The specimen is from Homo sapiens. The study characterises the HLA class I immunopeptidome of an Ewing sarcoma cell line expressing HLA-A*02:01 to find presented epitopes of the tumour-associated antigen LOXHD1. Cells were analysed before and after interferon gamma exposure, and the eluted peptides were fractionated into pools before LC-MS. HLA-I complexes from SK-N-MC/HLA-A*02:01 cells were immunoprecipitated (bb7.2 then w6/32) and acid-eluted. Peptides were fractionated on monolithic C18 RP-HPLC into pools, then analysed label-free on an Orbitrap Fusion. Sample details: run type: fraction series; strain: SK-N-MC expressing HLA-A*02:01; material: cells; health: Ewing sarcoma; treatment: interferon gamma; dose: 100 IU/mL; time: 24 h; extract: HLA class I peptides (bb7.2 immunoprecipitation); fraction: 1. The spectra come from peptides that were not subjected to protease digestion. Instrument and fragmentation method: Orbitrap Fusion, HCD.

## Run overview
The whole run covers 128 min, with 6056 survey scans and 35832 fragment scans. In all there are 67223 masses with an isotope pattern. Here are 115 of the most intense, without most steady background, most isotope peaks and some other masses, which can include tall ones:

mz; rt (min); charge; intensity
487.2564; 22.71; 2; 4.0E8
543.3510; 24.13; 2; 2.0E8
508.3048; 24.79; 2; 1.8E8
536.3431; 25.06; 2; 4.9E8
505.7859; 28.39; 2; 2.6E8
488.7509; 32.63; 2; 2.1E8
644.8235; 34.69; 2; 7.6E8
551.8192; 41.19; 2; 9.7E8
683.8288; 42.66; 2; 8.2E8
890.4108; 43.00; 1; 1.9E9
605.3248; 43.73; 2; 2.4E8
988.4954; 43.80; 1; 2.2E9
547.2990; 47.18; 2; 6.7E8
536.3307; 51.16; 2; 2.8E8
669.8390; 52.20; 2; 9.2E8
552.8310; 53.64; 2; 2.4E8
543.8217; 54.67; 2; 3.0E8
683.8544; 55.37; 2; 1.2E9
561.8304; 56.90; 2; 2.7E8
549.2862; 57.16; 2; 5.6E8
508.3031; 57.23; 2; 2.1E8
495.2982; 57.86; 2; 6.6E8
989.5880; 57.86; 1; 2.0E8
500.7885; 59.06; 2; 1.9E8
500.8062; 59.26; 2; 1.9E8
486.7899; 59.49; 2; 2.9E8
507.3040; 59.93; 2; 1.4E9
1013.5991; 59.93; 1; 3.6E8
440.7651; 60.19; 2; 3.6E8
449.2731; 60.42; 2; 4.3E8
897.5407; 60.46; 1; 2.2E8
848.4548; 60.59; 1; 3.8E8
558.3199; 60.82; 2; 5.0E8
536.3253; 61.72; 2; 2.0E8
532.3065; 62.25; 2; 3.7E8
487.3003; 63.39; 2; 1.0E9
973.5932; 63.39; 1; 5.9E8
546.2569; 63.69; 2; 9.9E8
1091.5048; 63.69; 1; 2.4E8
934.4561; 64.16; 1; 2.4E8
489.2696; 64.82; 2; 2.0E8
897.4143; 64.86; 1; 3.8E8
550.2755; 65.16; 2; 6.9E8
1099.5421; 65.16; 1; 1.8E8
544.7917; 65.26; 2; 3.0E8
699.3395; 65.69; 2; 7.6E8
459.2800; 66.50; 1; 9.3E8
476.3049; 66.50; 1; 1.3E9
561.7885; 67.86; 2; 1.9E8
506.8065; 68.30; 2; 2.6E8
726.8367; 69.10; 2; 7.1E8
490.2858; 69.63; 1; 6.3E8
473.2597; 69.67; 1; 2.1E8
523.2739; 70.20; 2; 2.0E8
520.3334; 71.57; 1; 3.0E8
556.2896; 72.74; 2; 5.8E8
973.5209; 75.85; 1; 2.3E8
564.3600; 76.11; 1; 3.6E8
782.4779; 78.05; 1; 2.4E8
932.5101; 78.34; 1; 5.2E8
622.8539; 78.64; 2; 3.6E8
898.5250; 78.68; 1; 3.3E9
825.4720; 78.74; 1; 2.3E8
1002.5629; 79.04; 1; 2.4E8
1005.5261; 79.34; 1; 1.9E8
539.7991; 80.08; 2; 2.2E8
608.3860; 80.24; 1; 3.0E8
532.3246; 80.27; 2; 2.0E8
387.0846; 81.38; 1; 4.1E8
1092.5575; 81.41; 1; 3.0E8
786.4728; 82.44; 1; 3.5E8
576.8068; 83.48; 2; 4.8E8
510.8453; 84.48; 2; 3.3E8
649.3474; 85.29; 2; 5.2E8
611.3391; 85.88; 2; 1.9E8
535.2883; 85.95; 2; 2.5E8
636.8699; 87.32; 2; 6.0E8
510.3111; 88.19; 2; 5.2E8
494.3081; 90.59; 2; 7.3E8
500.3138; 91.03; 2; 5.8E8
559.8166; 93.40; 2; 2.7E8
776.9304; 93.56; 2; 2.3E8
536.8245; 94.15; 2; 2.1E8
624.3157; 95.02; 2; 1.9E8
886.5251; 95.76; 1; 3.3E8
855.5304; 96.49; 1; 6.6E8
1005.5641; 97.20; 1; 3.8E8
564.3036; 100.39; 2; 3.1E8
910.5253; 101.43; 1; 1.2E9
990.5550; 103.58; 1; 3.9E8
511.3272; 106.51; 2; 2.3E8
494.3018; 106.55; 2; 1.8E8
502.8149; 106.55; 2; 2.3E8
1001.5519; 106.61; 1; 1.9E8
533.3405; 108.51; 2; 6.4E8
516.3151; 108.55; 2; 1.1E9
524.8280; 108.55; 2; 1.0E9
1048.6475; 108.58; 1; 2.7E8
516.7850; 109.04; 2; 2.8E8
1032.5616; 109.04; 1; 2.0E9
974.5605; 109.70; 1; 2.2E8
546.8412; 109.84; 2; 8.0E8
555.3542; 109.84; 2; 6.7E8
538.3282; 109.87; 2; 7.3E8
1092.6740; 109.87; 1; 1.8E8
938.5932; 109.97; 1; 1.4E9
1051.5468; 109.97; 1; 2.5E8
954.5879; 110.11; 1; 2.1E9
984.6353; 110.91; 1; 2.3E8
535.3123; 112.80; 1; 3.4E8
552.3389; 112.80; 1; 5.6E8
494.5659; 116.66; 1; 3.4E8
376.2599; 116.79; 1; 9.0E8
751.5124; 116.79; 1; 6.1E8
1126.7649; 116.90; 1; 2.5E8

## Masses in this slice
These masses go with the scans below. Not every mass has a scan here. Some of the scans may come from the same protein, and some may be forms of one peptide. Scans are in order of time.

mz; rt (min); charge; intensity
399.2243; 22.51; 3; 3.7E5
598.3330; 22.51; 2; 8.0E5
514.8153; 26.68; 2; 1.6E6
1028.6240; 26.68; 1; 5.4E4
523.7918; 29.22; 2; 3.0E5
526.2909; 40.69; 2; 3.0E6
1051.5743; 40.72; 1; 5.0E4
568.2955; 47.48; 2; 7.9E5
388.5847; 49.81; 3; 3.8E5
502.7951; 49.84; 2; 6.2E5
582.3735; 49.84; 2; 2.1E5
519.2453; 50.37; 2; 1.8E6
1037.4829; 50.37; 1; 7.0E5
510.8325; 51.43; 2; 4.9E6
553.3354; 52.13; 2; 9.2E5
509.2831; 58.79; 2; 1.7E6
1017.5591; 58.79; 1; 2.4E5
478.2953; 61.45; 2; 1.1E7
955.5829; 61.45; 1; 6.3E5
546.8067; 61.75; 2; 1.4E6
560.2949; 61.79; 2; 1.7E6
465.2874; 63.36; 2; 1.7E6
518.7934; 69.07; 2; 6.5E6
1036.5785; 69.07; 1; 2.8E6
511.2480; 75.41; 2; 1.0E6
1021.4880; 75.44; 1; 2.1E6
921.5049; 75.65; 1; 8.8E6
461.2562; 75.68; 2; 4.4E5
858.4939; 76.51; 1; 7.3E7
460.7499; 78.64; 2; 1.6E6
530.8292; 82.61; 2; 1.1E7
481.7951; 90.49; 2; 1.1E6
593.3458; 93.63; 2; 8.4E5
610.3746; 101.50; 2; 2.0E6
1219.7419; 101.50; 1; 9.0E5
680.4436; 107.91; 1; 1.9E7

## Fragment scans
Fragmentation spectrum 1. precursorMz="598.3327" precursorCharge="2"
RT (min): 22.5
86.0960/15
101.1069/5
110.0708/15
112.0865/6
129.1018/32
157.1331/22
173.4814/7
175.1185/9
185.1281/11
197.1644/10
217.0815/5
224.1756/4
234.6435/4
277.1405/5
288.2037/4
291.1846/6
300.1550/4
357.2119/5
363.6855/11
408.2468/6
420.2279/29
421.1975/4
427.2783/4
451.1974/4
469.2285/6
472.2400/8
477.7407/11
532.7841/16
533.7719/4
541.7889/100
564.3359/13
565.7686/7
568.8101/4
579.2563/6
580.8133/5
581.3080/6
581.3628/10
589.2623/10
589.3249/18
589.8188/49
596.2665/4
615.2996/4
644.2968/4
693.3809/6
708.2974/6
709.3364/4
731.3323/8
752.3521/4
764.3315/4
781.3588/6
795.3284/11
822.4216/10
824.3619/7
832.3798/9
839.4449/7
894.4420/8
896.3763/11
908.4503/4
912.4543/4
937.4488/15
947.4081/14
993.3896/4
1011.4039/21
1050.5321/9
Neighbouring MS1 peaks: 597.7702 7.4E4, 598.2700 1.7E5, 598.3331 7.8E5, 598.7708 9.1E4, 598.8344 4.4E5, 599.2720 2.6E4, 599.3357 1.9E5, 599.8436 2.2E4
Ions assigned: 589.8188 is parent-NH3++ | 420.2279 is y6++ | 589.3249 is parent-H2O++ | 532.7841 is b8++ | 86.0960 is Imm-L/I | 937.4488 is y7-NH3 | 110.0708 is Imm-H | 564.3359 is y4-NH3 | 477.7407 is y7++ | 581.3628 is y4 | 822.4216 is y6-NH3 | 1050.5321 is y8-NH3 | 839.4449 is y6 | 291.1846 is y4++ | 693.3809 is y5-NH3 | 112.0865 is Imm-R-NH3 | 469.2285 is b4-NH3 | 357.2119 is b3 | 101.1069 is a1 | 908.4503 is b7 | 288.2037 is y2 | 752.3521 is b6 | 615.2996 is b5 | 427.2783 is y3-NH3 | 224.1756 is b2-H2O
Proposed peptides:
* KLDEEHRRL (prob. 99%)

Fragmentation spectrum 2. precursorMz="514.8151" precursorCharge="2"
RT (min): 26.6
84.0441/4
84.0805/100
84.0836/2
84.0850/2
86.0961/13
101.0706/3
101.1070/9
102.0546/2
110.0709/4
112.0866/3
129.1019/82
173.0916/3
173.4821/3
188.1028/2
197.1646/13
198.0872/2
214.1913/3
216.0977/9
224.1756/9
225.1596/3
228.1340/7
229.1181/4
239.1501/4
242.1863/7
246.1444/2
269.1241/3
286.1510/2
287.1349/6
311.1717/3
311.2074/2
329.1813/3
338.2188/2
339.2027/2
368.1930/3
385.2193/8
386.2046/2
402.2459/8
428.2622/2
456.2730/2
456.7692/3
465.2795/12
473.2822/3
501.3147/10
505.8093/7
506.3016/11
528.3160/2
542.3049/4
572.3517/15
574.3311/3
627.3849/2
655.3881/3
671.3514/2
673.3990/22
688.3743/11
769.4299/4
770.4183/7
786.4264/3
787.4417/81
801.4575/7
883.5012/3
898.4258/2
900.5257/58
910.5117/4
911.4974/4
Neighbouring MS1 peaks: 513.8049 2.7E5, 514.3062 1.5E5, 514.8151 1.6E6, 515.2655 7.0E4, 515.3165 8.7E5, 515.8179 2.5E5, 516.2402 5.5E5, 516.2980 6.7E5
Ions assigned: 84.0805 is Imm-K-NH3 | 787.4417 is y7 | 900.5257 is y8 | 673.3990 is y6 | 572.3517 is y5 | 86.0961 is Imm-L/I | 506.3016 is parent-NH3++ | 501.3147 is y4 | 216.0977 is internal NT | 224.1756 is b2-H2O | 101.1070 is a1 | 385.2193 is y3-NH3 | 402.2459 is y3 | 770.4183 is y7-NH3 | 242.1863 is b2 | 505.8093 is parent-H2O++ | 228.1340 is y2-H2O | 287.1349 is internal NTA | 769.4299 is y7-H2O | 229.1181 is y2-NH3 | 84.0441 is Imm-Q-NH3 | 112.0866 is Imm-R-NH3 | 269.1241 is internal NTA-H2O | 225.1596 is b2-NH3 | 883.5012 is y8-NH3 | 214.1913 is a2 | 655.3881 is y6-H2O | 329.1813 is internal LNT | 311.1717 is internal LNT-H2O | 173.0916 is internal TA | 101.0706 is Imm-Q | 339.2027 is b3-NH3 | 198.0872 is internal NT-H2O | 456.2730 is b8++ | 627.3849 is b6 | 338.2188 is b3-H2O | 428.2622 is internal TAVR | 528.3160 is b5 | 386.2046 is internal NTAV | 246.1444 is y2 | 188.1028 is internal NT-CO
Proposed peptides:
* KLNTAVRQV (prob. 99%)

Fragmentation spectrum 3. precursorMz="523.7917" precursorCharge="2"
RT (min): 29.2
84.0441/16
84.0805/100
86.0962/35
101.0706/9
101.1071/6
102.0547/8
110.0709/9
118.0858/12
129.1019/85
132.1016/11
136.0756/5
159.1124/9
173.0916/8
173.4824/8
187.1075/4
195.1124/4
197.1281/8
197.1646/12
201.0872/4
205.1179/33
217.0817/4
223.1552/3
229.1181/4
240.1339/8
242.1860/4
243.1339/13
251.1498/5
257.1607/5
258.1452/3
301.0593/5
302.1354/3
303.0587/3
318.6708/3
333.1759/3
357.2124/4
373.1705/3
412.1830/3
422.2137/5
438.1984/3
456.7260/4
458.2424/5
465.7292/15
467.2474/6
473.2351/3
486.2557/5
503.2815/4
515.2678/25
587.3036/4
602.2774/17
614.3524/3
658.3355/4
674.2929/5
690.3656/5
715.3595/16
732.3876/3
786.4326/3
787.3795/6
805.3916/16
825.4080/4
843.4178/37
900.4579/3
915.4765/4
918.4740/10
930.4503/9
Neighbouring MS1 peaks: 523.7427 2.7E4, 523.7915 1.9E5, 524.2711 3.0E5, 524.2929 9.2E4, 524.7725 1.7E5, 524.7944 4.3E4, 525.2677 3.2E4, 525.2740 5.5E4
Ions assigned: 84.0805 is Imm-K-NH3 | 86.0962 is Imm-L/I | 805.3916 is y7 | 84.0441 is Imm-E-H2O | 243.1339 is y2-H2O | 132.1016 is y1 | 918.4740 is y8 | 102.0547 is Imm-E | 787.3795 is y7-H2O | 101.1071 is a1 | 486.2557 is b4 | 458.2424 is b8++ | 690.3656 is y6 | 242.1860 is b2 | 915.4765 is b8 | 357.2124 is b3 | 900.4579 is y8-H2O | 373.1705 is internal DEK | 786.4326 is b7 | 302.1354 is internal TAE | 614.3524 is b5
Proposed peptides:
* KIDEKTAEL (prob. 99%)
Apparently also in the isolation window: KQSEELQSV, charge 2, m/z 524.27; its peaks: 118.0858 is y1 | 205.1179 is y2 | 257.1607 is b2 | 333.1759 is y3 | 473.2351 is b4 | 602.2774 is b5 | 715.3595 is b6 | 843.4178 is b7 | 930.4503 is b8

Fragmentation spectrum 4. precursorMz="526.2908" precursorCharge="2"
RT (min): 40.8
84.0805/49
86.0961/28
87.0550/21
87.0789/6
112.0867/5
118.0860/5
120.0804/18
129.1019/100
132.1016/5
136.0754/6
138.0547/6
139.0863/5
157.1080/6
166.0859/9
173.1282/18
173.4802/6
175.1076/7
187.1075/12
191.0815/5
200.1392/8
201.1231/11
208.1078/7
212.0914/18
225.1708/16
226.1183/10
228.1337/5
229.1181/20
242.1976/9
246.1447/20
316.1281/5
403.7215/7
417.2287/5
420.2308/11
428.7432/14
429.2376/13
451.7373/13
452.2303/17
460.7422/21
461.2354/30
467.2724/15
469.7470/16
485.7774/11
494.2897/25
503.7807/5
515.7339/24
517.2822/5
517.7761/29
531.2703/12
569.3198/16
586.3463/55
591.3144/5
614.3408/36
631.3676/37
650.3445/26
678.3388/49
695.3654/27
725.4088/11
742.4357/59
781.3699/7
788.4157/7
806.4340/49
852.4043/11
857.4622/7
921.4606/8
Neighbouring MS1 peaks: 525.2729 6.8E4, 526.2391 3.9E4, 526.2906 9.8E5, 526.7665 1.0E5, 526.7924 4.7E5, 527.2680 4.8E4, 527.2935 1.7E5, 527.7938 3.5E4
Ions assigned: 742.4357 is b7-CH4SO | 84.0805 is Imm-K-NH3 | 678.3388 is b6 | 806.4340 is b7 | 614.3408 is b6-CH4SO | 517.7761 is parent-NH3++ | 86.0961 is Imm-L/I | 650.3445 is a6 | 494.2897 is parent-CH4SO++ | 87.0550 is Imm-N | 460.7422 is b8++ | 229.1181 is y2-NH3 | 246.1447 is y2 | 120.0804 is Imm-F | 452.2303 is b8-NH3++ | 467.2724 is b5-CH4SO | 451.7373 is b8-H2O++ | 531.2703 is b5 | 242.1976 is a2 | 788.4157 is b7-H2O | 403.7215 is b7++ | 132.1016 is y1 | 228.1337 is y2-H2O | 417.2287 is b3 | 517.2822 is parent-H2O++ | 112.0867 is Imm-R-NH3
Proposed peptides:
* RLM[Oxidation]GGFKNL (prob. 99%)

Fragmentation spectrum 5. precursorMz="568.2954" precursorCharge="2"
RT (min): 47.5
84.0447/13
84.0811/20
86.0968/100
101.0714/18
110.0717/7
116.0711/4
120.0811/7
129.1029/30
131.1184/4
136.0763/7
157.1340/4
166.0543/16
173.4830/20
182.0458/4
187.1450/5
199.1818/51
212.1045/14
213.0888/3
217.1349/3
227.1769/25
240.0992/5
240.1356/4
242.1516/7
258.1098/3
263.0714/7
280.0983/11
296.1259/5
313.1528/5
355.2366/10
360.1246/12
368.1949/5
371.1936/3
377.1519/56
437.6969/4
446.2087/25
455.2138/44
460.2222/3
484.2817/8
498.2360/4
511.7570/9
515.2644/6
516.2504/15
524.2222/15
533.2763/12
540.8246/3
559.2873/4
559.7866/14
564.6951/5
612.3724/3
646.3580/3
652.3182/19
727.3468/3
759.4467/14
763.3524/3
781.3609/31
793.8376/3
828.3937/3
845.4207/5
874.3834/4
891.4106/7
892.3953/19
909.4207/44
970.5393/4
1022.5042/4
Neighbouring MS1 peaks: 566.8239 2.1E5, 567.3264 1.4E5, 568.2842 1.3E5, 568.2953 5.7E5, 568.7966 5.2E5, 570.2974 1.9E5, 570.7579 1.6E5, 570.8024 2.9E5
Ions assigned: 86.0968 is Imm-L/I | 377.1519 is y3 | 199.1818 is a2 | 909.4207 is y7 | 455.2138 is y7++ | 781.3609 is y6 | 227.1769 is b2 | 446.2087 is y7-H2O++ | 84.0811 is Imm-K-NH3 | 652.3182 is y5 | 892.3953 is y7-NH3 | 101.0714 is Imm-Q | 166.0543 is y1 | 524.2222 is y4 | 212.1045 is internal PN | 759.4467 is b6 | 559.7866 is parent-NH3++ | 84.0447 is Imm-E-H2O | 360.1246 is y3-NH3 | 533.2763 is internal QEKF | 280.0983 is y2 | 355.2366 is b3 | 511.7570 is y8++ | 484.2817 is b4 | 242.1516 is internal LQ | 263.0714 is y2-NH3 | 891.4106 is y7-H2O | 120.0811 is Imm-F | 845.4207 is y7-CH4SO | 240.0992 is internal QE-H2O | 313.1528 is y3-CH4SO | 1022.5042 is y8 | 970.5393 is b8 | 460.2222 is y4-CH4SO | 612.3724 is b5 | 371.1936 is internal LQE | 763.3524 is y6-H2O | 258.1098 is internal QE
Proposed peptides:
* LLQEKFPNM[Oxidation] (prob. 99%)

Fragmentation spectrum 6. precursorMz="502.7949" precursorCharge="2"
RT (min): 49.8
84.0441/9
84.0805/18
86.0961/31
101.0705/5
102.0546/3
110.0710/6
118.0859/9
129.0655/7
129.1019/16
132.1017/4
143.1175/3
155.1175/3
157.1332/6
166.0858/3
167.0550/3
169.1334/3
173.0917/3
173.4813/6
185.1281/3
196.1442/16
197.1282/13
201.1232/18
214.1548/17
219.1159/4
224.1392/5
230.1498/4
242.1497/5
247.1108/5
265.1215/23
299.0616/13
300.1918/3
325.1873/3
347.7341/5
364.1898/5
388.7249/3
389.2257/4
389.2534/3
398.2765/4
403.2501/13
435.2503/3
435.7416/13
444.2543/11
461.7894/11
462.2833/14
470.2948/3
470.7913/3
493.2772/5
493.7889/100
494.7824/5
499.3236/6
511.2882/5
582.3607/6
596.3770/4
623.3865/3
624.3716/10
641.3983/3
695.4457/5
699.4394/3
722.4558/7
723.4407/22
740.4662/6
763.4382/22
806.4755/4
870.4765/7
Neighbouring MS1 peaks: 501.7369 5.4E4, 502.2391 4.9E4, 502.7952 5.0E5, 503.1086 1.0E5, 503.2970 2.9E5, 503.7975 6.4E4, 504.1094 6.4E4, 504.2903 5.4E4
Ions assigned: 493.7889 is parent-H2O++ | 86.0961 is Imm-L/I | 265.1215 is y2 | 763.4382 is y7 | 723.4407 is b7-NH3 | 84.0805 is Imm-K-NH3 | 201.1232 is y2-CH4SO | 214.1548 is a2 | 435.7416 is b8-NH3++ | 444.2543 is b8++ | 624.3716 is b6-NH3 | 118.0859 is y1 | 84.0441 is Imm-Q-NH3 | 870.4765 is b8-NH3 | 722.4558 is b7-H2O | 740.4662 is b7 | 224.1392 is b2-H2O | 101.0705 is a1 | 247.1108 is y2-H2O | 364.1898 is y3 | 242.1497 is b2 | 511.2882 is b5-NH3 | 230.1498 is internal TK | 398.2765 is internal KGLV | 623.3865 is b6-H2O | 699.4394 is y7-CH4SO | 300.1918 is y3-CH4SO | 325.1873 is b3-H2O | 641.3983 is b6 | 470.7913 is parent-CH4SO++ | 435.2503 is b8-H2O++ | 470.2948 is y5-CH4SO
Proposed peptides:
* QITKGLVM[Oxidation]V (prob. 99%)

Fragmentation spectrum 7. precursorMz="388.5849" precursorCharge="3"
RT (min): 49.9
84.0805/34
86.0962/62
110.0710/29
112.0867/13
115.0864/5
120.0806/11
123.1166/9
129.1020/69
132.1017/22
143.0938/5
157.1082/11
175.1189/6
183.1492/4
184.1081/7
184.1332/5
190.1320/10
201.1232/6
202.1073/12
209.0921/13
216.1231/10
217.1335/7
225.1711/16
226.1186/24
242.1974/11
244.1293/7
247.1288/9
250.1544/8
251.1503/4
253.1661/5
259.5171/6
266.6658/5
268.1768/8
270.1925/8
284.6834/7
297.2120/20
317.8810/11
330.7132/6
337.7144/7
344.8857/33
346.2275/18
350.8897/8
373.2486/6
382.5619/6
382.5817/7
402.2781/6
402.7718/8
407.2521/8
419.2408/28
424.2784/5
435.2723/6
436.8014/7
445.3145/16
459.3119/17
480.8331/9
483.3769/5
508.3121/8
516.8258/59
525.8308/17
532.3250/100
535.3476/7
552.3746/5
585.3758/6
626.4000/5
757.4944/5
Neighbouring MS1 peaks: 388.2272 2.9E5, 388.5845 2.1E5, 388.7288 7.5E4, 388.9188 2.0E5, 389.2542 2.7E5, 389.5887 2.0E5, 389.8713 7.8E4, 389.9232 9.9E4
Ions assigned: 86.0962 is Imm-L/I | 516.8258 is b8++ | 84.0805 is Imm-K-NH3 | 110.0710 is Imm-H | 132.1017 is y1 | 346.2275 is b5++ | 459.3119 is b7++ | 112.0867 is Imm-R-NH3 | 242.1974 is a2 | 247.1288 is y2 | 268.1768 is b4++ | 270.1925 is b2 | 402.7718 is b6++ | 407.2521 is b3 | 508.3121 is b8-NH3++ | 382.5817 is parent-H2O+++ | 337.7144 is b5-NH3++ | 535.3476 is b4 | 253.1661 is b2-NH3 | 757.4944 is y6
Proposed peptides:
* RIHKRLIDL (prob. 99%)

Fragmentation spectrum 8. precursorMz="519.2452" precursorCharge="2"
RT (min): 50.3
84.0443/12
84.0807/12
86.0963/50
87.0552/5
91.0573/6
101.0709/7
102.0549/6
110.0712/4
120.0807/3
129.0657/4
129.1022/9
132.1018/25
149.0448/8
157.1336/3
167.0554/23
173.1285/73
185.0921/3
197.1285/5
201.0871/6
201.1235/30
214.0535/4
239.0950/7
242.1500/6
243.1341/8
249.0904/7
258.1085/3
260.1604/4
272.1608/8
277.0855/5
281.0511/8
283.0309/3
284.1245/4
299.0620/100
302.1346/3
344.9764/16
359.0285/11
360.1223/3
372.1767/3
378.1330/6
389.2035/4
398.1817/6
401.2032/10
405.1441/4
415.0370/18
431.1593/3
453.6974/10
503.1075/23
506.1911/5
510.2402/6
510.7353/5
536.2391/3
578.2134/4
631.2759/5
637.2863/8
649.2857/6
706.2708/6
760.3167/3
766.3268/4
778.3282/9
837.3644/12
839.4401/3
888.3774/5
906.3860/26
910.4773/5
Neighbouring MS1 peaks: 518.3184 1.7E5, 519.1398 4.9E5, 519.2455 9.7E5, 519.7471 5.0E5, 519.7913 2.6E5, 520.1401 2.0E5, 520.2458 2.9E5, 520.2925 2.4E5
Ions assigned: 173.1285 is a2 | 86.0963 is Imm-L/I | 201.1235 is b2 | 906.3860 is b8 | 132.1018 is y1 | 837.3644 is y7 | 84.0443 is Imm-E-H2O | 401.2032 is b4 | 778.3282 is b7 | 637.2863 is y5 | 272.1608 is b3 | 243.1341 is y2-NH3 | 249.0904 is internal TM[Oxidation] | 101.0709 is Imm-Q | 510.2402 is parent-H2O++ | 649.2857 is b6 | 201.0871 is internal AE | 378.1330 is internal ETM[Oxidation] | 102.0549 is Imm-E | 242.1500 is y2-H2O | 277.0855 is internal M[Oxidation]E | 506.1911 is internal TM[Oxidation]EQ | 888.3774 is b8-H2O | 510.7353 is parent-NH3++ | 631.2759 is b6-H2O | 260.1604 is y2 | 405.1441 is internal M[Oxidation]EQ | 284.1245 is internal AET-H2O | 766.3268 is y6 | 389.2035 is y3 | 760.3167 is b7-H2O | 360.1223 is internal ETM[Oxidation]-H2O | 536.2391 is y4 | 258.1085 is internal EQ | 302.1346 is internal AET | 372.1767 is y3-NH3
Proposed peptides:
* SLAETM[Oxidation]EQI (prob. 99%)

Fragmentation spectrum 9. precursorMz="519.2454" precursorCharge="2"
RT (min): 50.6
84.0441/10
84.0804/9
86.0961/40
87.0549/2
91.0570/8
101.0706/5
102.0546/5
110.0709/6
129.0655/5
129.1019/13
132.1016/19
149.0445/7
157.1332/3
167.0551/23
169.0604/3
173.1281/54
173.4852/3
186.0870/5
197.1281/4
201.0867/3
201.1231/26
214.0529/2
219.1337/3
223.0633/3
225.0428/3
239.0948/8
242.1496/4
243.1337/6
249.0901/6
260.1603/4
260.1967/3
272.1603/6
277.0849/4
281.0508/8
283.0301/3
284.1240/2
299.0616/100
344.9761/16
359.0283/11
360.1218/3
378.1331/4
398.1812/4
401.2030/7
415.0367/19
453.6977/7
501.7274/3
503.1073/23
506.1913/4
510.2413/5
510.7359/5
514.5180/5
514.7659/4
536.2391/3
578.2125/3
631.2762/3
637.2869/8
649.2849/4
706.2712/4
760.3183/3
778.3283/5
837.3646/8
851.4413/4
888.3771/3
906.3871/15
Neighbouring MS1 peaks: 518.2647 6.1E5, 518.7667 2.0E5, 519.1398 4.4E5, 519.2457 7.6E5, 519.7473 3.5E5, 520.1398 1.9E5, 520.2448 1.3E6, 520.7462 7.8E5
Same precursor as scan 8 and at about the same time. Shared peaks include scan 8's b6, b7, b8, y1, y2, y4, y5 and y7.
Ions assigned: 173.1281 is a2 | 86.0961 is Imm-L/I | 201.1231 is b2 | 132.1016 is y1 | 906.3871 is b8 | 84.0441 is Imm-E-H2O | 837.3646 is y7 | 637.2869 is y5 | 401.2030 is b4 | 243.1337 is y2-NH3 | 272.1603 is b3 | 510.7359 is parent-NH3++ | 510.2413 is parent-H2O++ | 102.0546 is Imm-E | 778.3283 is b7 | 101.0706 is Imm-Q | 378.1331 is internal ETM[Oxidation] | 649.2849 is b6 | 506.1913 is internal TM[Oxidation]EQ | 242.1496 is y2-H2O | 260.1603 is y2 | 536.2391 is y4 | 760.3183 is b7-H2O | 888.3771 is b8-H2O | 360.1218 is internal ETM[Oxidation]-H2O | 631.2762 is b6-H2O
Proposed peptides:
* SLAETM[Oxidation]EQI (prob. 99%)

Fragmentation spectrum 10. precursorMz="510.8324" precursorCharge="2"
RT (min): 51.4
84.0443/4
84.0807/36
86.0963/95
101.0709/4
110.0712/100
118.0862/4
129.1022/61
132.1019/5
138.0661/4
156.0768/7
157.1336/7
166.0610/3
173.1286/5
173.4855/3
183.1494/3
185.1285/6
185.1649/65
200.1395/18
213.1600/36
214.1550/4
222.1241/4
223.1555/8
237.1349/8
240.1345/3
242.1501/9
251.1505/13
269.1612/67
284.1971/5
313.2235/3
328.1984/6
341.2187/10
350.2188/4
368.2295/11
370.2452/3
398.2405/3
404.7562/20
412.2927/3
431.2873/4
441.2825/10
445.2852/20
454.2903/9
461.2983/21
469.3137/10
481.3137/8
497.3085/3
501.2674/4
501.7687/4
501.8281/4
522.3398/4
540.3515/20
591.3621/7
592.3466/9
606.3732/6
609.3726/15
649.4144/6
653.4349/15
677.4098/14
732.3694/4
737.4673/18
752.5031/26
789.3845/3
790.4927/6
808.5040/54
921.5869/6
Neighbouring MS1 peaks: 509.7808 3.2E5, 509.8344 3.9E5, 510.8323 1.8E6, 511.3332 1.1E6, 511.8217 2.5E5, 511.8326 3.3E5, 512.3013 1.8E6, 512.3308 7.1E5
Ions assigned: 110.0712 is Imm-H | 86.0963 is Imm-L/I | 269.1612 is y2 | 185.1649 is a2 | 808.5040 is y7 | 84.0807 is Imm-K-NH3 | 213.1600 is b2 | 752.5031 is b7 | 461.2983 is y8++ | 445.2852 is b8++ | 404.7562 is y7++ | 540.3515 is b5 | 200.1395 is internal AK | 737.4673 is y6 | 653.4349 is b6 | 609.3726 is y5 | 251.1505 is y2-H2O | 368.2295 is y3 | 341.2187 is internal QLV | 469.3137 is internal KQLV | 441.2825 is internal LAKQ | 592.3466 is y5-NH3 | 242.1501 is internal QL | 481.3137 is y4 | 237.1349 is internal VH | 157.1336 is internal LA-CO | 921.5869 is y8 | 328.1984 is internal AKQ | 185.1285 is internal LA | 284.1971 is b3 | 132.1019 is y1 | 350.2188 is y3-H2O | 101.0709 is Imm-Q | 501.8281 is parent-H2O++ | 84.0443 is Imm-Q-NH3 | 214.1550 is internal QL-CO | 522.3398 is b5-H2O | 412.2927 is b4 | 370.2452 is internal KQL | 313.2235 is internal LAK
Proposed peptides:
* VLAKQLVHL (prob. 99%)

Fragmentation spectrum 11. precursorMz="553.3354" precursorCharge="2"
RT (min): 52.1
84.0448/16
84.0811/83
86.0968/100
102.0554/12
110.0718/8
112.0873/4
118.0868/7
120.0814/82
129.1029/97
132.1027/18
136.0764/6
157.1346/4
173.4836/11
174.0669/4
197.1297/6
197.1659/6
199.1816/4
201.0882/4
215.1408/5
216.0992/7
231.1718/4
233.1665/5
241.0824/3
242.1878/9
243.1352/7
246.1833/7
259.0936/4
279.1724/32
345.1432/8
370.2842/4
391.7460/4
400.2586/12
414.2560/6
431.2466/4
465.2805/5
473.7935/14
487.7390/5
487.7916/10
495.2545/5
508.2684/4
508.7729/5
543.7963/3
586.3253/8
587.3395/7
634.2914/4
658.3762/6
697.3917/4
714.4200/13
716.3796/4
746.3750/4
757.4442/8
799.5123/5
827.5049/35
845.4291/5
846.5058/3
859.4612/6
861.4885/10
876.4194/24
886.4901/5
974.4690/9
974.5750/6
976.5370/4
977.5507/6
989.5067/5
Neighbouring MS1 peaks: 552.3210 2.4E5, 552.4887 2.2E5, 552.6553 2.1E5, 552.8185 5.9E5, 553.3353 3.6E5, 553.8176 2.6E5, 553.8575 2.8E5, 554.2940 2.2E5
Ions assigned: 86.0968 is Imm-L/I | 84.0811 is Imm-K-NH3 | 120.0814 is Imm-F | 827.5049 is b7 | 279.1724 is y2 | 132.1027 is y1 | 84.0448 is Imm-E-H2O | 714.4200 is b6 | 102.0554 is Imm-E | 487.7916 is b8++ | 242.1878 is b2 | 345.1432 is internal SQE | 974.5750 is b8 | 414.2560 is b7++ | 799.5123 is a7 | 370.2842 is b3 | 697.3917 is b6-NH3
Proposed peptides:
* KLKSQEIFL (prob. 99%)
Apparently also in the isolation window: RLM[Oxidation]AVEEEL, charge 2, m/z 553.28; its peaks: 587.3395 is b5 | 716.3796 is b6 | 845.4291 is b7 | 974.4690 is b8

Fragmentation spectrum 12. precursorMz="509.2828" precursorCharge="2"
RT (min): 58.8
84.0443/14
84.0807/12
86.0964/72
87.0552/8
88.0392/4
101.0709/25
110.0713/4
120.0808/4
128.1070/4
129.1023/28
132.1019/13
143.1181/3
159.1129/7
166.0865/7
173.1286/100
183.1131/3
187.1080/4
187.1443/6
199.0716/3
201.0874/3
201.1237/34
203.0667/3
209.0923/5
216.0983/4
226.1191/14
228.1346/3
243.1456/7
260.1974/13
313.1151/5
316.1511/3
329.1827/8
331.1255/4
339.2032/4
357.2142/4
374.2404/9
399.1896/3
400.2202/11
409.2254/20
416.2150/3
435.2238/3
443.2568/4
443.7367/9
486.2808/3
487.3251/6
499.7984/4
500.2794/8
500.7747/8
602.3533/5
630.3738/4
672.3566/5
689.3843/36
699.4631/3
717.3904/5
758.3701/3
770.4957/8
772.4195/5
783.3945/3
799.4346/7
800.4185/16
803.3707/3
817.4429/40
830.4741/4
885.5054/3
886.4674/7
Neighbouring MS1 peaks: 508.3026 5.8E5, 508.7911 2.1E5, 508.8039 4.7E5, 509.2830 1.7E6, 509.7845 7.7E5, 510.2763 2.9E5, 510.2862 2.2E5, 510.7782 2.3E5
Ions assigned: 173.1286 is a2 | 86.0964 is Imm-L/I | 817.4429 is y7 | 689.3843 is y6 | 201.1237 is b2 | 101.0709 is Imm-Q | 409.2254 is y7++ | 800.4185 is y7-NH3 | 84.0443 is Imm-Q-NH3 | 132.1019 is y1 | 260.1974 is y2 | 84.0807 is Imm-K-NH3 | 400.2202 is y7-H2O++ | 374.2404 is y3 | 443.7367 is b8++ | 329.1827 is b3 | 87.0552 is Imm-N | 500.7747 is parent-NH3++ | 500.2794 is parent-H2O++ | 799.4346 is y7-H2O | 886.4674 is b8 | 243.1456 is internal NK | 487.3251 is y4 | 313.1151 is internal QSD-H2O | 602.3533 is y5 | 672.3566 is y6-NH3 | 331.1255 is internal QSD | 216.0983 is internal QS | 357.2142 is y3-NH3 | 88.0392 is Imm-D | 435.2238 is b8-NH3++ | 228.1346 is internal LN | 758.3701 is b7 | 183.1131 is b2-H2O | 399.1896 is b4-NH3 | 416.2150 is b4 | 203.0667 is internal SD | 316.1511 is internal SDL
Proposed peptides:
* SLQSDLNKL (prob. 99%)

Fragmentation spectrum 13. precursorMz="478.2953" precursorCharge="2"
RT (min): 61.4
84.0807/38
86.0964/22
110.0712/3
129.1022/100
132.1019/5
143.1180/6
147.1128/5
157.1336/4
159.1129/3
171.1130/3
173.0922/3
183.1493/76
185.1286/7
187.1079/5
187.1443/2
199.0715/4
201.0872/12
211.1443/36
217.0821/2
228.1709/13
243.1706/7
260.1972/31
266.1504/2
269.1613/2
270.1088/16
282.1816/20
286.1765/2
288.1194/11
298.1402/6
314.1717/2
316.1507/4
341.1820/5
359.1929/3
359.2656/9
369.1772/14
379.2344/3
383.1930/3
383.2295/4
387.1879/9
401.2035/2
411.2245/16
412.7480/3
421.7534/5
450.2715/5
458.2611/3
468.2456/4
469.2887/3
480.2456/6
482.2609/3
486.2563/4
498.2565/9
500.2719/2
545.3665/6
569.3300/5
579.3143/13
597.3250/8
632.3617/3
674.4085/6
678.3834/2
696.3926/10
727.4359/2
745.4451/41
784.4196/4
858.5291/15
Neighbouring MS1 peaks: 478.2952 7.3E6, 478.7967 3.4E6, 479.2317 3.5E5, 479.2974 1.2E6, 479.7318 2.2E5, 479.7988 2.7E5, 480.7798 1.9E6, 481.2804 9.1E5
Ions assigned: 183.1493 is a2 | 745.4451 is y7 | 84.0807 is Imm-K-NH3 | 211.1443 is b2 | 260.1972 is y2 | 86.0964 is Imm-L/I | 282.1816 is b3 | 270.1088 is internal AES-H2O | 411.2245 is b4 | 858.5291 is y8 | 579.3143 is b6-H2O | 228.1709 is internal VK | 201.0872 is internal AE | 288.1194 is internal AES | 696.3926 is b7 | 498.2565 is b5 | 387.1879 is internal AESV | 359.2656 is y3 | 597.3250 is b6 | 185.1286 is internal LA | 243.1706 is y2-NH3 | 480.2456 is b5-H2O | 545.3665 is y5 | 674.4085 is y6 | 298.1402 is internal ESV-H2O | 132.1019 is y1 | 569.3300 is a6 | 187.1079 is internal SV | 157.1336 is internal LA-CO | 199.0715 is internal ES-H2O | 383.2295 is a4 | 316.1507 is internal ESV | 159.1129 is internal SV-CO | 173.0922 is internal AE-CO | 469.2887 is parent-H2O++ | 412.7480 is b8++ | 401.2035 is internal LAES | 286.1765 is internal SVV | 217.0821 is internal ES | 314.1717 is internal LAE | 727.4359 is y7-H2O | 678.3834 is b7-H2O
Proposed peptides:
* PLAESVVKL (prob. 99%)

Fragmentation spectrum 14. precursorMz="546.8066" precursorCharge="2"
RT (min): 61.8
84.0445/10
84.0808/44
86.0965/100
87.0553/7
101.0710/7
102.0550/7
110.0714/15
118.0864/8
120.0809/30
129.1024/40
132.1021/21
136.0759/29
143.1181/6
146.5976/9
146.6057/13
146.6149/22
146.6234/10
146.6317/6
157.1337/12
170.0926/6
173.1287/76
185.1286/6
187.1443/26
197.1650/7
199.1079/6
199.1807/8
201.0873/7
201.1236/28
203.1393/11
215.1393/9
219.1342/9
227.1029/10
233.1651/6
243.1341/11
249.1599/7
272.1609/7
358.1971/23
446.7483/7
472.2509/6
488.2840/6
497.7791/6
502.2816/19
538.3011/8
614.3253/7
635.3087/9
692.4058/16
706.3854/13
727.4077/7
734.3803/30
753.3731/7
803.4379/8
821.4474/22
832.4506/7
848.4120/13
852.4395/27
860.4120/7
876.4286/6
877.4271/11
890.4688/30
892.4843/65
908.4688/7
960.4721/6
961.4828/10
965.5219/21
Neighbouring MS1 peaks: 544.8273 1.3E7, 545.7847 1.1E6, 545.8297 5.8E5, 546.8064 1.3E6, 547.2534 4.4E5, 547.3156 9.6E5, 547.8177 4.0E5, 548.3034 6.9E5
Ions assigned: 86.0965 is Imm-L/I | 173.1287 is a2 | 892.4843 is y8 | 890.4688 is b8 | 136.0759 is Imm-Y | 201.1236 is b2 | 821.4474 is y7 | 502.2816 is b9++ | 692.4058 is y6 | 203.1393 is y2 | 84.0445 is Imm-E-H2O | 538.3011 is parent-NH3++ | 803.4379 is y7-H2O | 102.0550 is Imm-E | 614.3253 is b6 | 727.4077 is b7 | 272.1609 is b3 | 446.7483 is y8++ | 201.0873 is internal AE | 185.1286 is y2-H2O
Proposed peptides:
* SLAEGRLYLA (prob. 99%)

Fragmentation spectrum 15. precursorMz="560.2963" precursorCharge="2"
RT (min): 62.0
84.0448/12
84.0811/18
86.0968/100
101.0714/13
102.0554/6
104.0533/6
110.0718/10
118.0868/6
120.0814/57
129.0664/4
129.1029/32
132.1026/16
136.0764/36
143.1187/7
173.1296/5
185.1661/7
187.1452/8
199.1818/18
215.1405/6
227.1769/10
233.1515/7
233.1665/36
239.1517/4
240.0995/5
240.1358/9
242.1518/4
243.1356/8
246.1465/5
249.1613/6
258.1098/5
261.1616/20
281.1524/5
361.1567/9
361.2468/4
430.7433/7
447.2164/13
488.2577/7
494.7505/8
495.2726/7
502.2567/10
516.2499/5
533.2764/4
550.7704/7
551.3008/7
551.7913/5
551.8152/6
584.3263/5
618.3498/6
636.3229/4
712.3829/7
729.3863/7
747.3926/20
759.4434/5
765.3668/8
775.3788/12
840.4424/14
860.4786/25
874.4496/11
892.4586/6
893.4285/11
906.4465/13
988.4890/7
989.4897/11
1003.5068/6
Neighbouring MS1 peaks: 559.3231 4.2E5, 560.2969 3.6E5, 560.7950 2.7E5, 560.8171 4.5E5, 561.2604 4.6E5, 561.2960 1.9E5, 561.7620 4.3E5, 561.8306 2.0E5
Relative to scan 5, this peptide measures about 16.00 Da lighter. Shared peaks include scan 5's b2 and b6. Moved by the same mass, divided by the ion's charge: scan 5's y3 to 361.1567, y5 to 636.3229, y6 to 765.3668, y7 to 893.4285, y7++ to 447.2164.
Ions assigned: 86.0968 is Imm-L/I | 120.0814 is Imm-F | 84.0811 is Imm-K-NH3 | 199.1818 is a2 | 101.0714 is Imm-Q | 447.2164 is y7++ | 84.0448 is Imm-E-H2O | 893.4285 is y7 | 989.4897 is y8-NH3 | 227.1769 is b2 | 361.1567 is y3 | 494.7505 is y8-H2O++ | 765.3668 is y6 | 551.3008 is parent-H2O++ | 104.0533 is Imm-M | 102.0554 is Imm-E | 759.4434 is b6 | 551.7913 is parent-NH3++ | 636.3229 is y5 | 533.2764 is internal QEKF
Proposed peptides:
* LLQEKFPNM (prob. 90%)

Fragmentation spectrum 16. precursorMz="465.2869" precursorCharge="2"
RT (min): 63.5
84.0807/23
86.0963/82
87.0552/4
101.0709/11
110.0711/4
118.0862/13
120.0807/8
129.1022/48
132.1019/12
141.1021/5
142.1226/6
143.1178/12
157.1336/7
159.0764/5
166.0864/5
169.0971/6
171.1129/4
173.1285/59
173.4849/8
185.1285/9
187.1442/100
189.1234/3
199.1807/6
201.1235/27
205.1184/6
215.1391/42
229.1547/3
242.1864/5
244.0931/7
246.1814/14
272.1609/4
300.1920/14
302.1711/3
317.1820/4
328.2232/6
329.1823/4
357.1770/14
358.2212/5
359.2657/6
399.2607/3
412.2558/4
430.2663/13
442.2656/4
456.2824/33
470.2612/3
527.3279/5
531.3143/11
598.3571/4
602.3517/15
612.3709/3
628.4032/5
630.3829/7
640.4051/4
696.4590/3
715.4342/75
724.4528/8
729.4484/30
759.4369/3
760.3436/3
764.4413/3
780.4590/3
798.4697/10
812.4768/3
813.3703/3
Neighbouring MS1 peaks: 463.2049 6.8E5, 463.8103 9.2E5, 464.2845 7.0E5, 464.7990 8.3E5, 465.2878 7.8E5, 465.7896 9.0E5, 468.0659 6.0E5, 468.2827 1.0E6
Ions assigned: 187.1442 is a2 | 86.0963 is Imm-L/I | 715.4342 is y7 | 215.1391 is b2 | 456.2824 is b5 | 84.0807 is Imm-K-NH3 | 602.3517 is y6 | 246.1814 is y2 | 357.1770 is internal LAGD | 118.0862 is y1 | 531.3143 is y5 | 185.1285 is internal LA | 244.0931 is internal AGD | 157.1336 is internal LA-CO | 359.2657 is y3 | 328.2232 is b3 | 358.2212 is y7++ | 242.1864 is internal IK | 399.2607 is b4 | 229.1547 is y2-NH3
Proposed peptides:
* TILAGDIKV (prob. 99%)

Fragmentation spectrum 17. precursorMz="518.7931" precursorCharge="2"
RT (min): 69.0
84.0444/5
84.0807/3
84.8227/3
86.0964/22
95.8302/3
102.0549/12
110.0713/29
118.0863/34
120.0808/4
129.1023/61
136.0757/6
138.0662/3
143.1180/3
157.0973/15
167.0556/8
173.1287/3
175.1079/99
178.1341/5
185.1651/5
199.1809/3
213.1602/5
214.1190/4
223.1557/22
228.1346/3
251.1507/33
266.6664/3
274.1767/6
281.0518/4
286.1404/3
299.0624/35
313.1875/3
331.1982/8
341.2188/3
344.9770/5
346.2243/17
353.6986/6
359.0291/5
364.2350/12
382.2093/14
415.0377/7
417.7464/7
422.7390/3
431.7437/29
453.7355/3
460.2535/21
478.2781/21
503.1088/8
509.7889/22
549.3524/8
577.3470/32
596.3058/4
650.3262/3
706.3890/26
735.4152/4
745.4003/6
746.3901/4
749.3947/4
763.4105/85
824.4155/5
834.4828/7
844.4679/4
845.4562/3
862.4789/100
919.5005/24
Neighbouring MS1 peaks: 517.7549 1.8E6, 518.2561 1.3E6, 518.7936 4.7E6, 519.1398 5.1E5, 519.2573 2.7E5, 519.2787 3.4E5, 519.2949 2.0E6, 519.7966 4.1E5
Ions assigned: 862.4789 is b8 | 175.1079 is y2 | 763.4105 is b7 | 118.0863 is y1 | 251.1507 is b2 | 577.3470 is b5 | 431.7437 is b8++ | 110.0713 is Imm-H | 706.3890 is b6 | 919.5005 is b9 | 86.0964 is Imm-L/I | 223.1557 is a2 | 509.7889 is parent-H2O++ | 478.2781 is b4 | 460.2535 is b9++ | 346.2243 is b3-H2O | 157.0973 is y2-H2O | 382.2093 is b7++ | 102.0549 is Imm-E | 364.2350 is b3 | 331.1982 is y4 | 549.3524 is a5 | 834.4828 is a8 | 274.1767 is y3 | 745.4003 is b7-H2O | 353.6986 is b6++ | 84.0444 is Imm-E-H2O | 214.1190 is internal NV | 735.4152 is a7 | 746.3901 is b7-NH3 | 844.4679 is b8-H2O | 313.1875 is y4-H2O | 845.4562 is b8-NH3 | 228.1346 is internal IN | 286.1404 is internal VEG | 422.7390 is b8-H2O++ | 341.2188 is internal LIN
Proposed peptides:
* HLINVEGVGV (prob. 99%)

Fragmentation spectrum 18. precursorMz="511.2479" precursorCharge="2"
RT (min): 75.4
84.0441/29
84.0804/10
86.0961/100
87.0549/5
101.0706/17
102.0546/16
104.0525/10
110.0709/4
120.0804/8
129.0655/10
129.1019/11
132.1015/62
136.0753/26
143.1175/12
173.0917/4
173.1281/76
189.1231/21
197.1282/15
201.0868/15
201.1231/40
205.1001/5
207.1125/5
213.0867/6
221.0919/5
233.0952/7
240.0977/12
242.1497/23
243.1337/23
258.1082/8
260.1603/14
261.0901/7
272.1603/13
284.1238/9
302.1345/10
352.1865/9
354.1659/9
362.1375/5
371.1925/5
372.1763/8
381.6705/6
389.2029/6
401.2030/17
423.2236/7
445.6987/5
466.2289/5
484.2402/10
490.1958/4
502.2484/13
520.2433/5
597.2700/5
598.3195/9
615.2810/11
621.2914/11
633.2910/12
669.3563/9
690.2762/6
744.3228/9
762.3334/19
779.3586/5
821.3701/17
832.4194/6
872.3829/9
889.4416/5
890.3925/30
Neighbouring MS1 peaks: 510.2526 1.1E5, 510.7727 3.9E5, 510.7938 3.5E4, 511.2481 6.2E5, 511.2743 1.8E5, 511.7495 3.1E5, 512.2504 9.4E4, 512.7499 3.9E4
Relative to scan 8, the neutral mass is about 15.99 Da lighter. The peaks in common include that scan's b2, b3, b4, y1, y2 and y3. Moved by the same mass: that scan's b6 to 633.2910, b7 to 762.3334, b8 to 890.3925, y4 to 520.2433, y5 to 621.2914.
Ions assigned: 86.0961 is Imm-L/I | 173.1281 is a2 | 132.1015 is y1 | 201.1231 is b2 | 890.3925 is b8 | 84.0441 is Imm-E-H2O | 242.1497 is y2-H2O | 243.1337 is y2-NH3 | 762.3334 is b7 | 401.2030 is b4 | 821.3701 is y7 | 101.0706 is Imm-Q | 102.0546 is Imm-E | 201.0868 is internal AE | 260.1603 is y2 | 272.1603 is b3 | 502.2484 is b5 | 633.2910 is b6 | 240.0977 is internal EQ-H2O | 615.2810 is b6-H2O | 621.2914 is y5 | 302.1345 is internal AET | 484.2402 is b5-H2O | 104.0525 is Imm-M | 284.1238 is internal AET-H2O | 744.3228 is b7-H2O | 872.3829 is b8-H2O | 372.1763 is y3-NH3 | 258.1082 is internal EQ | 233.0952 is internal TM | 261.0901 is internal ME | 389.2029 is y3 | 205.1001 is internal TM-CO | 362.1375 is internal ETM | 520.2433 is y4 | 371.1925 is y3-H2O | 490.1958 is internal TMEQ | 173.0917 is internal AE-CO
Proposed peptides:
* SLAETMEQI (prob. 99%)

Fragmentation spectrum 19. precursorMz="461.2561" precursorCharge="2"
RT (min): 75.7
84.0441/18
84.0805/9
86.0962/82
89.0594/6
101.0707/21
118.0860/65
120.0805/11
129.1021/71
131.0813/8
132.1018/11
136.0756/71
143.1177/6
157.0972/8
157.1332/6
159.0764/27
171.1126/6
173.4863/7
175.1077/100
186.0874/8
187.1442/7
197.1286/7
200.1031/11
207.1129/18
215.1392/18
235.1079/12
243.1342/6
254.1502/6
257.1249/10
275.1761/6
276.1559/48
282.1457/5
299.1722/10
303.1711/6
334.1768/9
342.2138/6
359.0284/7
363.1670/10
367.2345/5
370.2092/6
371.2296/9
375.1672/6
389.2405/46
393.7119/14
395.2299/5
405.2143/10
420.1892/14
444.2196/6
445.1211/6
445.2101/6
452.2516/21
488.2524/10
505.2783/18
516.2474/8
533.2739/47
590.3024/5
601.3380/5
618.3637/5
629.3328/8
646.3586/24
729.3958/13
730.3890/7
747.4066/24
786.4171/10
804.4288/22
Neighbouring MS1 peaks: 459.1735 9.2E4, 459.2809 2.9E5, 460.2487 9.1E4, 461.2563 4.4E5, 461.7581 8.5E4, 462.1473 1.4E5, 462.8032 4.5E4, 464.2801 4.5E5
Ions assigned: 175.1077 is y2 | 86.0962 is Imm-L/I | 136.0756 is Imm-Y | 118.0860 is y1 | 276.1559 is y3 | 533.2739 is b5 | 389.2405 is y4 | 159.0764 is internal TG | 646.3586 is b6 | 747.4066 is b7 | 804.4288 is b8 | 452.2516 is parent-H2O++ | 101.0707 is Imm-Q | 215.1392 is internal LT | 84.0441 is Imm-Q-NH3 | 207.1129 is a2 | 505.2783 is a5 | 420.1892 is b4 | 729.3958 is b7-H2O | 235.1079 is b2 | 200.1031 is internal AQ | 363.1670 is b3 | 786.4171 is b8-H2O | 257.1249 is internal AQG | 299.1722 is internal QGL | 371.2296 is y4-H2O | 516.2474 is b5-NH3 | 186.0874 is internal QG | 157.0972 is y2-H2O | 629.3328 is b6-NH3 | 131.0813 is internal TG-CO | 187.1442 is internal LT-CO | 197.1286 is internal LT-H2O | 143.1177 is internal GL-CO | 171.1126 is internal GL | 370.2092 is internal AQGL | 618.3637 is a6
Proposed peptides:
* YAQGLLTGV (prob. 95%)

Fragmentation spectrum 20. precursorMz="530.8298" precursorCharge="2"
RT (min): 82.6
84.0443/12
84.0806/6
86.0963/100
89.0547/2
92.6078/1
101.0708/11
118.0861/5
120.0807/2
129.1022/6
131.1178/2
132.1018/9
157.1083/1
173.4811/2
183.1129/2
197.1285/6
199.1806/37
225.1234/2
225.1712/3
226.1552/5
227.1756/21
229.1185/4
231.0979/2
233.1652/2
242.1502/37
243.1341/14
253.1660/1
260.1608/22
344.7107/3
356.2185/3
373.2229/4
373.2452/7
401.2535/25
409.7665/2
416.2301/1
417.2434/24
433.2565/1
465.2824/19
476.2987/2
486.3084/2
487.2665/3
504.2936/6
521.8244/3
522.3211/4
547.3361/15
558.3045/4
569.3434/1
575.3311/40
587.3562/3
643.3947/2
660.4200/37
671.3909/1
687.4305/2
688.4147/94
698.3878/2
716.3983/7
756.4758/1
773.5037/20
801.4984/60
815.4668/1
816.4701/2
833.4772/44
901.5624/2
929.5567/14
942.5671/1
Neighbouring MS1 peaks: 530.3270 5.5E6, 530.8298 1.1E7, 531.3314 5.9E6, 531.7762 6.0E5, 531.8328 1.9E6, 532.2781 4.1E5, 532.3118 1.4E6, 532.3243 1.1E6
Ions assigned: 86.0963 is Imm-L/I | 688.4147 is b6 | 801.4984 is b7 | 575.3311 is b5 | 660.4200 is a6 | 242.1502 is y2-H2O | 199.1806 is internal II-CO | 401.2535 is b7++ | 260.1608 is y2 | 227.1756 is internal II | 773.5037 is a7 | 465.2824 is b8++ | 547.3361 is a5 | 243.1341 is y2-NH3 | 929.5567 is b8 | 84.0443 is Imm-Q-NH3 | 101.0708 is Imm-Q | 132.1018 is y1 | 373.2452 is y3 | 504.2936 is b4 | 558.3045 is b5-NH3 | 522.3211 is parent-NH3++ | 344.7107 is b6++ | 521.8244 is parent-H2O++ | 487.2665 is b4-NH3 | 356.2185 is y3-NH3 | 901.5624 is a8 | 476.2987 is a4 | 416.2301 is b3-NH3 | 671.3909 is b6-NH3 | 253.1660 is b2-NH3 | 433.2565 is b3
Proposed peptides:
* RLYAAIIQL (prob. 95%)

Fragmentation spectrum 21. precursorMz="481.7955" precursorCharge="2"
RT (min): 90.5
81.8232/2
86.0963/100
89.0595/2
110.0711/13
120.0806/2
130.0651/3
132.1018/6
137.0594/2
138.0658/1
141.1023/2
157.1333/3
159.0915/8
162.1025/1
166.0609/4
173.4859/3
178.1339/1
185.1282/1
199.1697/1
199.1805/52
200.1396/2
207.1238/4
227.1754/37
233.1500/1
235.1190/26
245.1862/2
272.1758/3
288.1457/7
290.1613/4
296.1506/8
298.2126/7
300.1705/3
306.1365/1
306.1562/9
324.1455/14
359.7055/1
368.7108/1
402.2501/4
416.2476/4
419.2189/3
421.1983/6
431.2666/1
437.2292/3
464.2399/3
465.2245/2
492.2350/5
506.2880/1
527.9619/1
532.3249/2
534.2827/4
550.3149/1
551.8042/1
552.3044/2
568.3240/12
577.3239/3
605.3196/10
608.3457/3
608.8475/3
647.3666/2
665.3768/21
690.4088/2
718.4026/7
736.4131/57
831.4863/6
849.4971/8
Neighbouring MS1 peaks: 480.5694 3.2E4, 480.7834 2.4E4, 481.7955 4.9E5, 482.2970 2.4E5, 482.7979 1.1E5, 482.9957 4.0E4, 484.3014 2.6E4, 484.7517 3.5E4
Ions assigned: 86.0963 is Imm-L/I | 736.4131 is y6 | 199.1805 is a2 | 227.1754 is b2 | 235.1190 is internal PH | 665.3768 is y5 | 324.1455 is internal HW | 110.0711 is Imm-H | 568.3240 is y4 | 306.1562 is internal APH | 849.4971 is y7 | 296.1506 is internal HW-CO | 159.0915 is Imm-W | 718.4026 is b6 | 298.2126 is b3 | 831.4863 is b7 | 132.1018 is y1 | 421.1983 is internal PHW | 492.2350 is internal APHW | 416.2476 is b7++ | 207.1238 is internal PH-CO | 534.2827 is internal PHWL | 272.1758 is internal WL-CO | 300.1705 is internal WL | 437.2292 is internal HWL | 157.1333 is internal LA-CO | 245.1862 is y2 | 532.3249 is b5 | 690.4088 is a6 | 368.7108 is y6++ | 185.1282 is internal LA | 359.7055 is b6++ | 550.3149 is y4-H2O | 431.2666 is y3
Proposed peptides:
* LLAPHWLL (prob. 99%)

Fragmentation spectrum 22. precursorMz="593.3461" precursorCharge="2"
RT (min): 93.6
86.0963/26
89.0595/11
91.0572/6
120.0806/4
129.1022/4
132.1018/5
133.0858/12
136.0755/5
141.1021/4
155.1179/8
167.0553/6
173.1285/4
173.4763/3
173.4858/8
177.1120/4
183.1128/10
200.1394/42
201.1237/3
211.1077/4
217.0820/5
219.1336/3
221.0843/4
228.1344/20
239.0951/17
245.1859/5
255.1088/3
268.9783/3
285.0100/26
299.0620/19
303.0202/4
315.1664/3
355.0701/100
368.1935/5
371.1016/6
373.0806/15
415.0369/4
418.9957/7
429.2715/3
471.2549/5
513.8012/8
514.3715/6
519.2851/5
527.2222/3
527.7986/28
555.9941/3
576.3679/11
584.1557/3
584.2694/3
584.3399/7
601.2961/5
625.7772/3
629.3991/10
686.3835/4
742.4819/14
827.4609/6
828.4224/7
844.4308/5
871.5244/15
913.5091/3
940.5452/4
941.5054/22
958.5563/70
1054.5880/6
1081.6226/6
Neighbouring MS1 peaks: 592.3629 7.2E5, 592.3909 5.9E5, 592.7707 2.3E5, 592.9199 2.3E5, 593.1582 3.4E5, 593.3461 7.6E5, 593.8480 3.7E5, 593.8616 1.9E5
Ions assigned: 958.5563 is y8 | 200.1394 is a2 | 527.7986 is b9++ | 86.0963 is Imm-L/I | 941.5054 is b8 | 228.1344 is b2 | 871.5244 is y7 | 742.4819 is y6 | 183.1128 is internal LS-H2O | 629.3991 is y5 | 828.4224 is b7 | 584.3399 is parent-H2O++ | 1054.5880 is b9 | 514.3715 is y4 | 245.1859 is y2 | 471.2549 is b8++ | 132.1018 is y1 | 519.2851 is b9-NH3++ | 217.0820 is internal SE | 940.5452 is y8-H2O | 173.1285 is internal LS-CO | 211.1077 is b2-NH3 | 913.5091 is a8 | 201.1237 is internal LS | 315.1664 is b3
Proposed peptides:
* NLSELDRLLL (prob. 99%)

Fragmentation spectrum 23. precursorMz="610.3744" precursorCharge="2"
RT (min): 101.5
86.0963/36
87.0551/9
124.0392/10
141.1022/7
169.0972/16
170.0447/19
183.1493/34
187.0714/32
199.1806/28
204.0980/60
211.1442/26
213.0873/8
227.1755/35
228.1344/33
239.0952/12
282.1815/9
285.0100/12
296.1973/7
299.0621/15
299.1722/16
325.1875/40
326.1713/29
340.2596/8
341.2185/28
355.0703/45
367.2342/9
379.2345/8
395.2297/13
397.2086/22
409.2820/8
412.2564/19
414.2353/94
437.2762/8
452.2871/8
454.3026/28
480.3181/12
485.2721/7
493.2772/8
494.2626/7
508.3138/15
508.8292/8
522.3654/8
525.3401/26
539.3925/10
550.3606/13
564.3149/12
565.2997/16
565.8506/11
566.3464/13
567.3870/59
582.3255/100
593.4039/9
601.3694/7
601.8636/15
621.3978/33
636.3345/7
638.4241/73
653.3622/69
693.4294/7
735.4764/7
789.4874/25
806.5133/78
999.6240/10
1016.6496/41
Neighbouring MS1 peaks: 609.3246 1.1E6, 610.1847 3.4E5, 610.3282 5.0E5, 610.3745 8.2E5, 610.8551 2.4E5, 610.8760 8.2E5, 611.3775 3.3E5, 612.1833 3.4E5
Ions assigned: 582.3255 is y6 | 414.2353 is y4 | 806.5133 is b8 | 638.4241 is b6 | 653.3622 is y7 | 204.0980 is y2 | 567.3870 is b5 | 1016.6496 is b10 | 325.1875 is internal PLN | 86.0963 is Imm-L/I | 227.1755 is b2 | 183.1493 is internal PL-CO | 621.3978 is b6-NH3 | 228.1344 is internal LN | 187.0714 is y2-NH3 | 199.1806 is a2 | 454.3026 is b4 | 341.2185 is internal LLN | 211.1442 is internal PL | 789.4874 is b8-NH3 | 397.2086 is y4-NH3 | 412.2564 is internal LNLA | 299.1722 is y3-H2O | 169.0972 is internal AP | 565.2997 is y6-NH3 | 601.8636 is parent-NH3++ | 550.3606 is b5-NH3 | 999.6240 is b10-NH3 | 539.3925 is a5 | 87.0551 is Imm-N | 282.1815 is internal LAP | 493.2772 is internal PAPLN | 379.2345 is internal PAPL | 340.2596 is b3 | 437.2762 is b4-NH3 | 735.4764 is b7 | 485.2721 is y5 | 601.3694 is parent-H2O++ | 636.3345 is y7-NH3 | 141.1022 is internal AP-CO
Proposed peptides:
* LLLNLAPAPLNA (prob. 99%)

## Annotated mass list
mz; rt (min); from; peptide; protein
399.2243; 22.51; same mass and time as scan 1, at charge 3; KLDEEHRRL; CDK5RAP2
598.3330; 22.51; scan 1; KLDEEHRRL; CDK5RAP2
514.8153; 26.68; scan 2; KLNTAVRQV; KDM1A
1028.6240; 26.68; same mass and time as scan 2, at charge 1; KLNTAVRQV; KDM1A
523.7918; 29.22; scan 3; KIDEKTAEL; NUF2
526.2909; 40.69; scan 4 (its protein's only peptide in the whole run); RLM[Oxidation]GGFKNL; KNOP1 (rests on one peptide)
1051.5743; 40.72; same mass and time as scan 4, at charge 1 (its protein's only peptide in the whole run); RLM[Oxidation]GGFKNL; KNOP1 (rests on one peptide)
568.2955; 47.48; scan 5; LLQEKFPNM[Oxidation]; PPAN
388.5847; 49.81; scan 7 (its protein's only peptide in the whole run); RIHKRLIDL; RPS20 (rests on one peptide)
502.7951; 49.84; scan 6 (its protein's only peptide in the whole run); QITKGLVM[Oxidation]V; LIMK1 (rests on one peptide)
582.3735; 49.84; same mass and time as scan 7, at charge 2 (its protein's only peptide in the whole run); RIHKRLIDL; RPS20 (rests on one peptide)
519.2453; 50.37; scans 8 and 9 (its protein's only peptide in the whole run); SLAETM[Oxidation]EQI; CEP19 (rests on one peptide)
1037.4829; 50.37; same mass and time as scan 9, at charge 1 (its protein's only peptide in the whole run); SLAETM[Oxidation]EQI; CEP19 (rests on one peptide)
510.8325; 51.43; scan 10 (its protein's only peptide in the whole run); VLAKQLVHL; CHMP2B (rests on one peptide)
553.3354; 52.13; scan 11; KLKSQEIFL; NUF2
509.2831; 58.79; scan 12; SLQSDLNKL; PXN
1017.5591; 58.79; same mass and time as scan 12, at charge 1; SLQSDLNKL; PXN
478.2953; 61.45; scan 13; PLAESVVKL; TK1
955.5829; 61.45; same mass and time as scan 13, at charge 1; PLAESVVKL; TK1
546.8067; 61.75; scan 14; SLAEGRLYLA; ARMC9
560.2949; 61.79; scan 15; LLQEKFPNM; PPAN
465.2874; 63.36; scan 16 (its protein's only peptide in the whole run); TILAGDIKV; IRF2BP1 (rests on one peptide)
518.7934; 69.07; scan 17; HLINVEGVGV; ACTR2
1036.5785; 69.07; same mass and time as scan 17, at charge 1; HLINVEGVGV; ACTR2
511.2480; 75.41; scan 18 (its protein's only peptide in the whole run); SLAETMEQI; CEP19 (rests on one peptide)
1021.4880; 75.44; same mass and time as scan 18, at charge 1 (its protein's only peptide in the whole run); SLAETMEQI; CEP19 (rests on one peptide)
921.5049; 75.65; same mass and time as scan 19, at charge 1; YAQGLLTGV; ACTR2
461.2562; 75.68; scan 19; YAQGLLTGV; ACTR2
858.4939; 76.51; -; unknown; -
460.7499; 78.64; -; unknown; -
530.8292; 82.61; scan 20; RLYAAIIQL; GLE1
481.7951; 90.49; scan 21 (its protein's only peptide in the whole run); LLAPHWLL; PIGC (rests on one peptide)
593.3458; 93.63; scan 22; NLSELDRLLL; PXN
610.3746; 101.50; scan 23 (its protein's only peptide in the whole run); LLLNLAPAPLNA; TFPI (rests on one peptide)
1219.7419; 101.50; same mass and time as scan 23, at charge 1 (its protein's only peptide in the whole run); LLLNLAPAPLNA; TFPI (rests on one peptide)
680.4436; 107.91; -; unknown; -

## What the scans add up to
- Scans 3 and 11: 2 peptides of Kinetochore protein Nuf2 (NUF2, Q9BZD4). These scans cover residues 416-424 and 447-455 of its 464 residues.
- Scans 12 and 22: 2 peptides of Paxillin (PXN, P49023). These scans cover residues 141-150 and 340-348 of its 591 residues.
- Scans 17 and 19: 2 peptides of Actin-related protein 2 (ACTR2, P61160). These scans cover residues 147-155 and 269-278 of its 394 residues.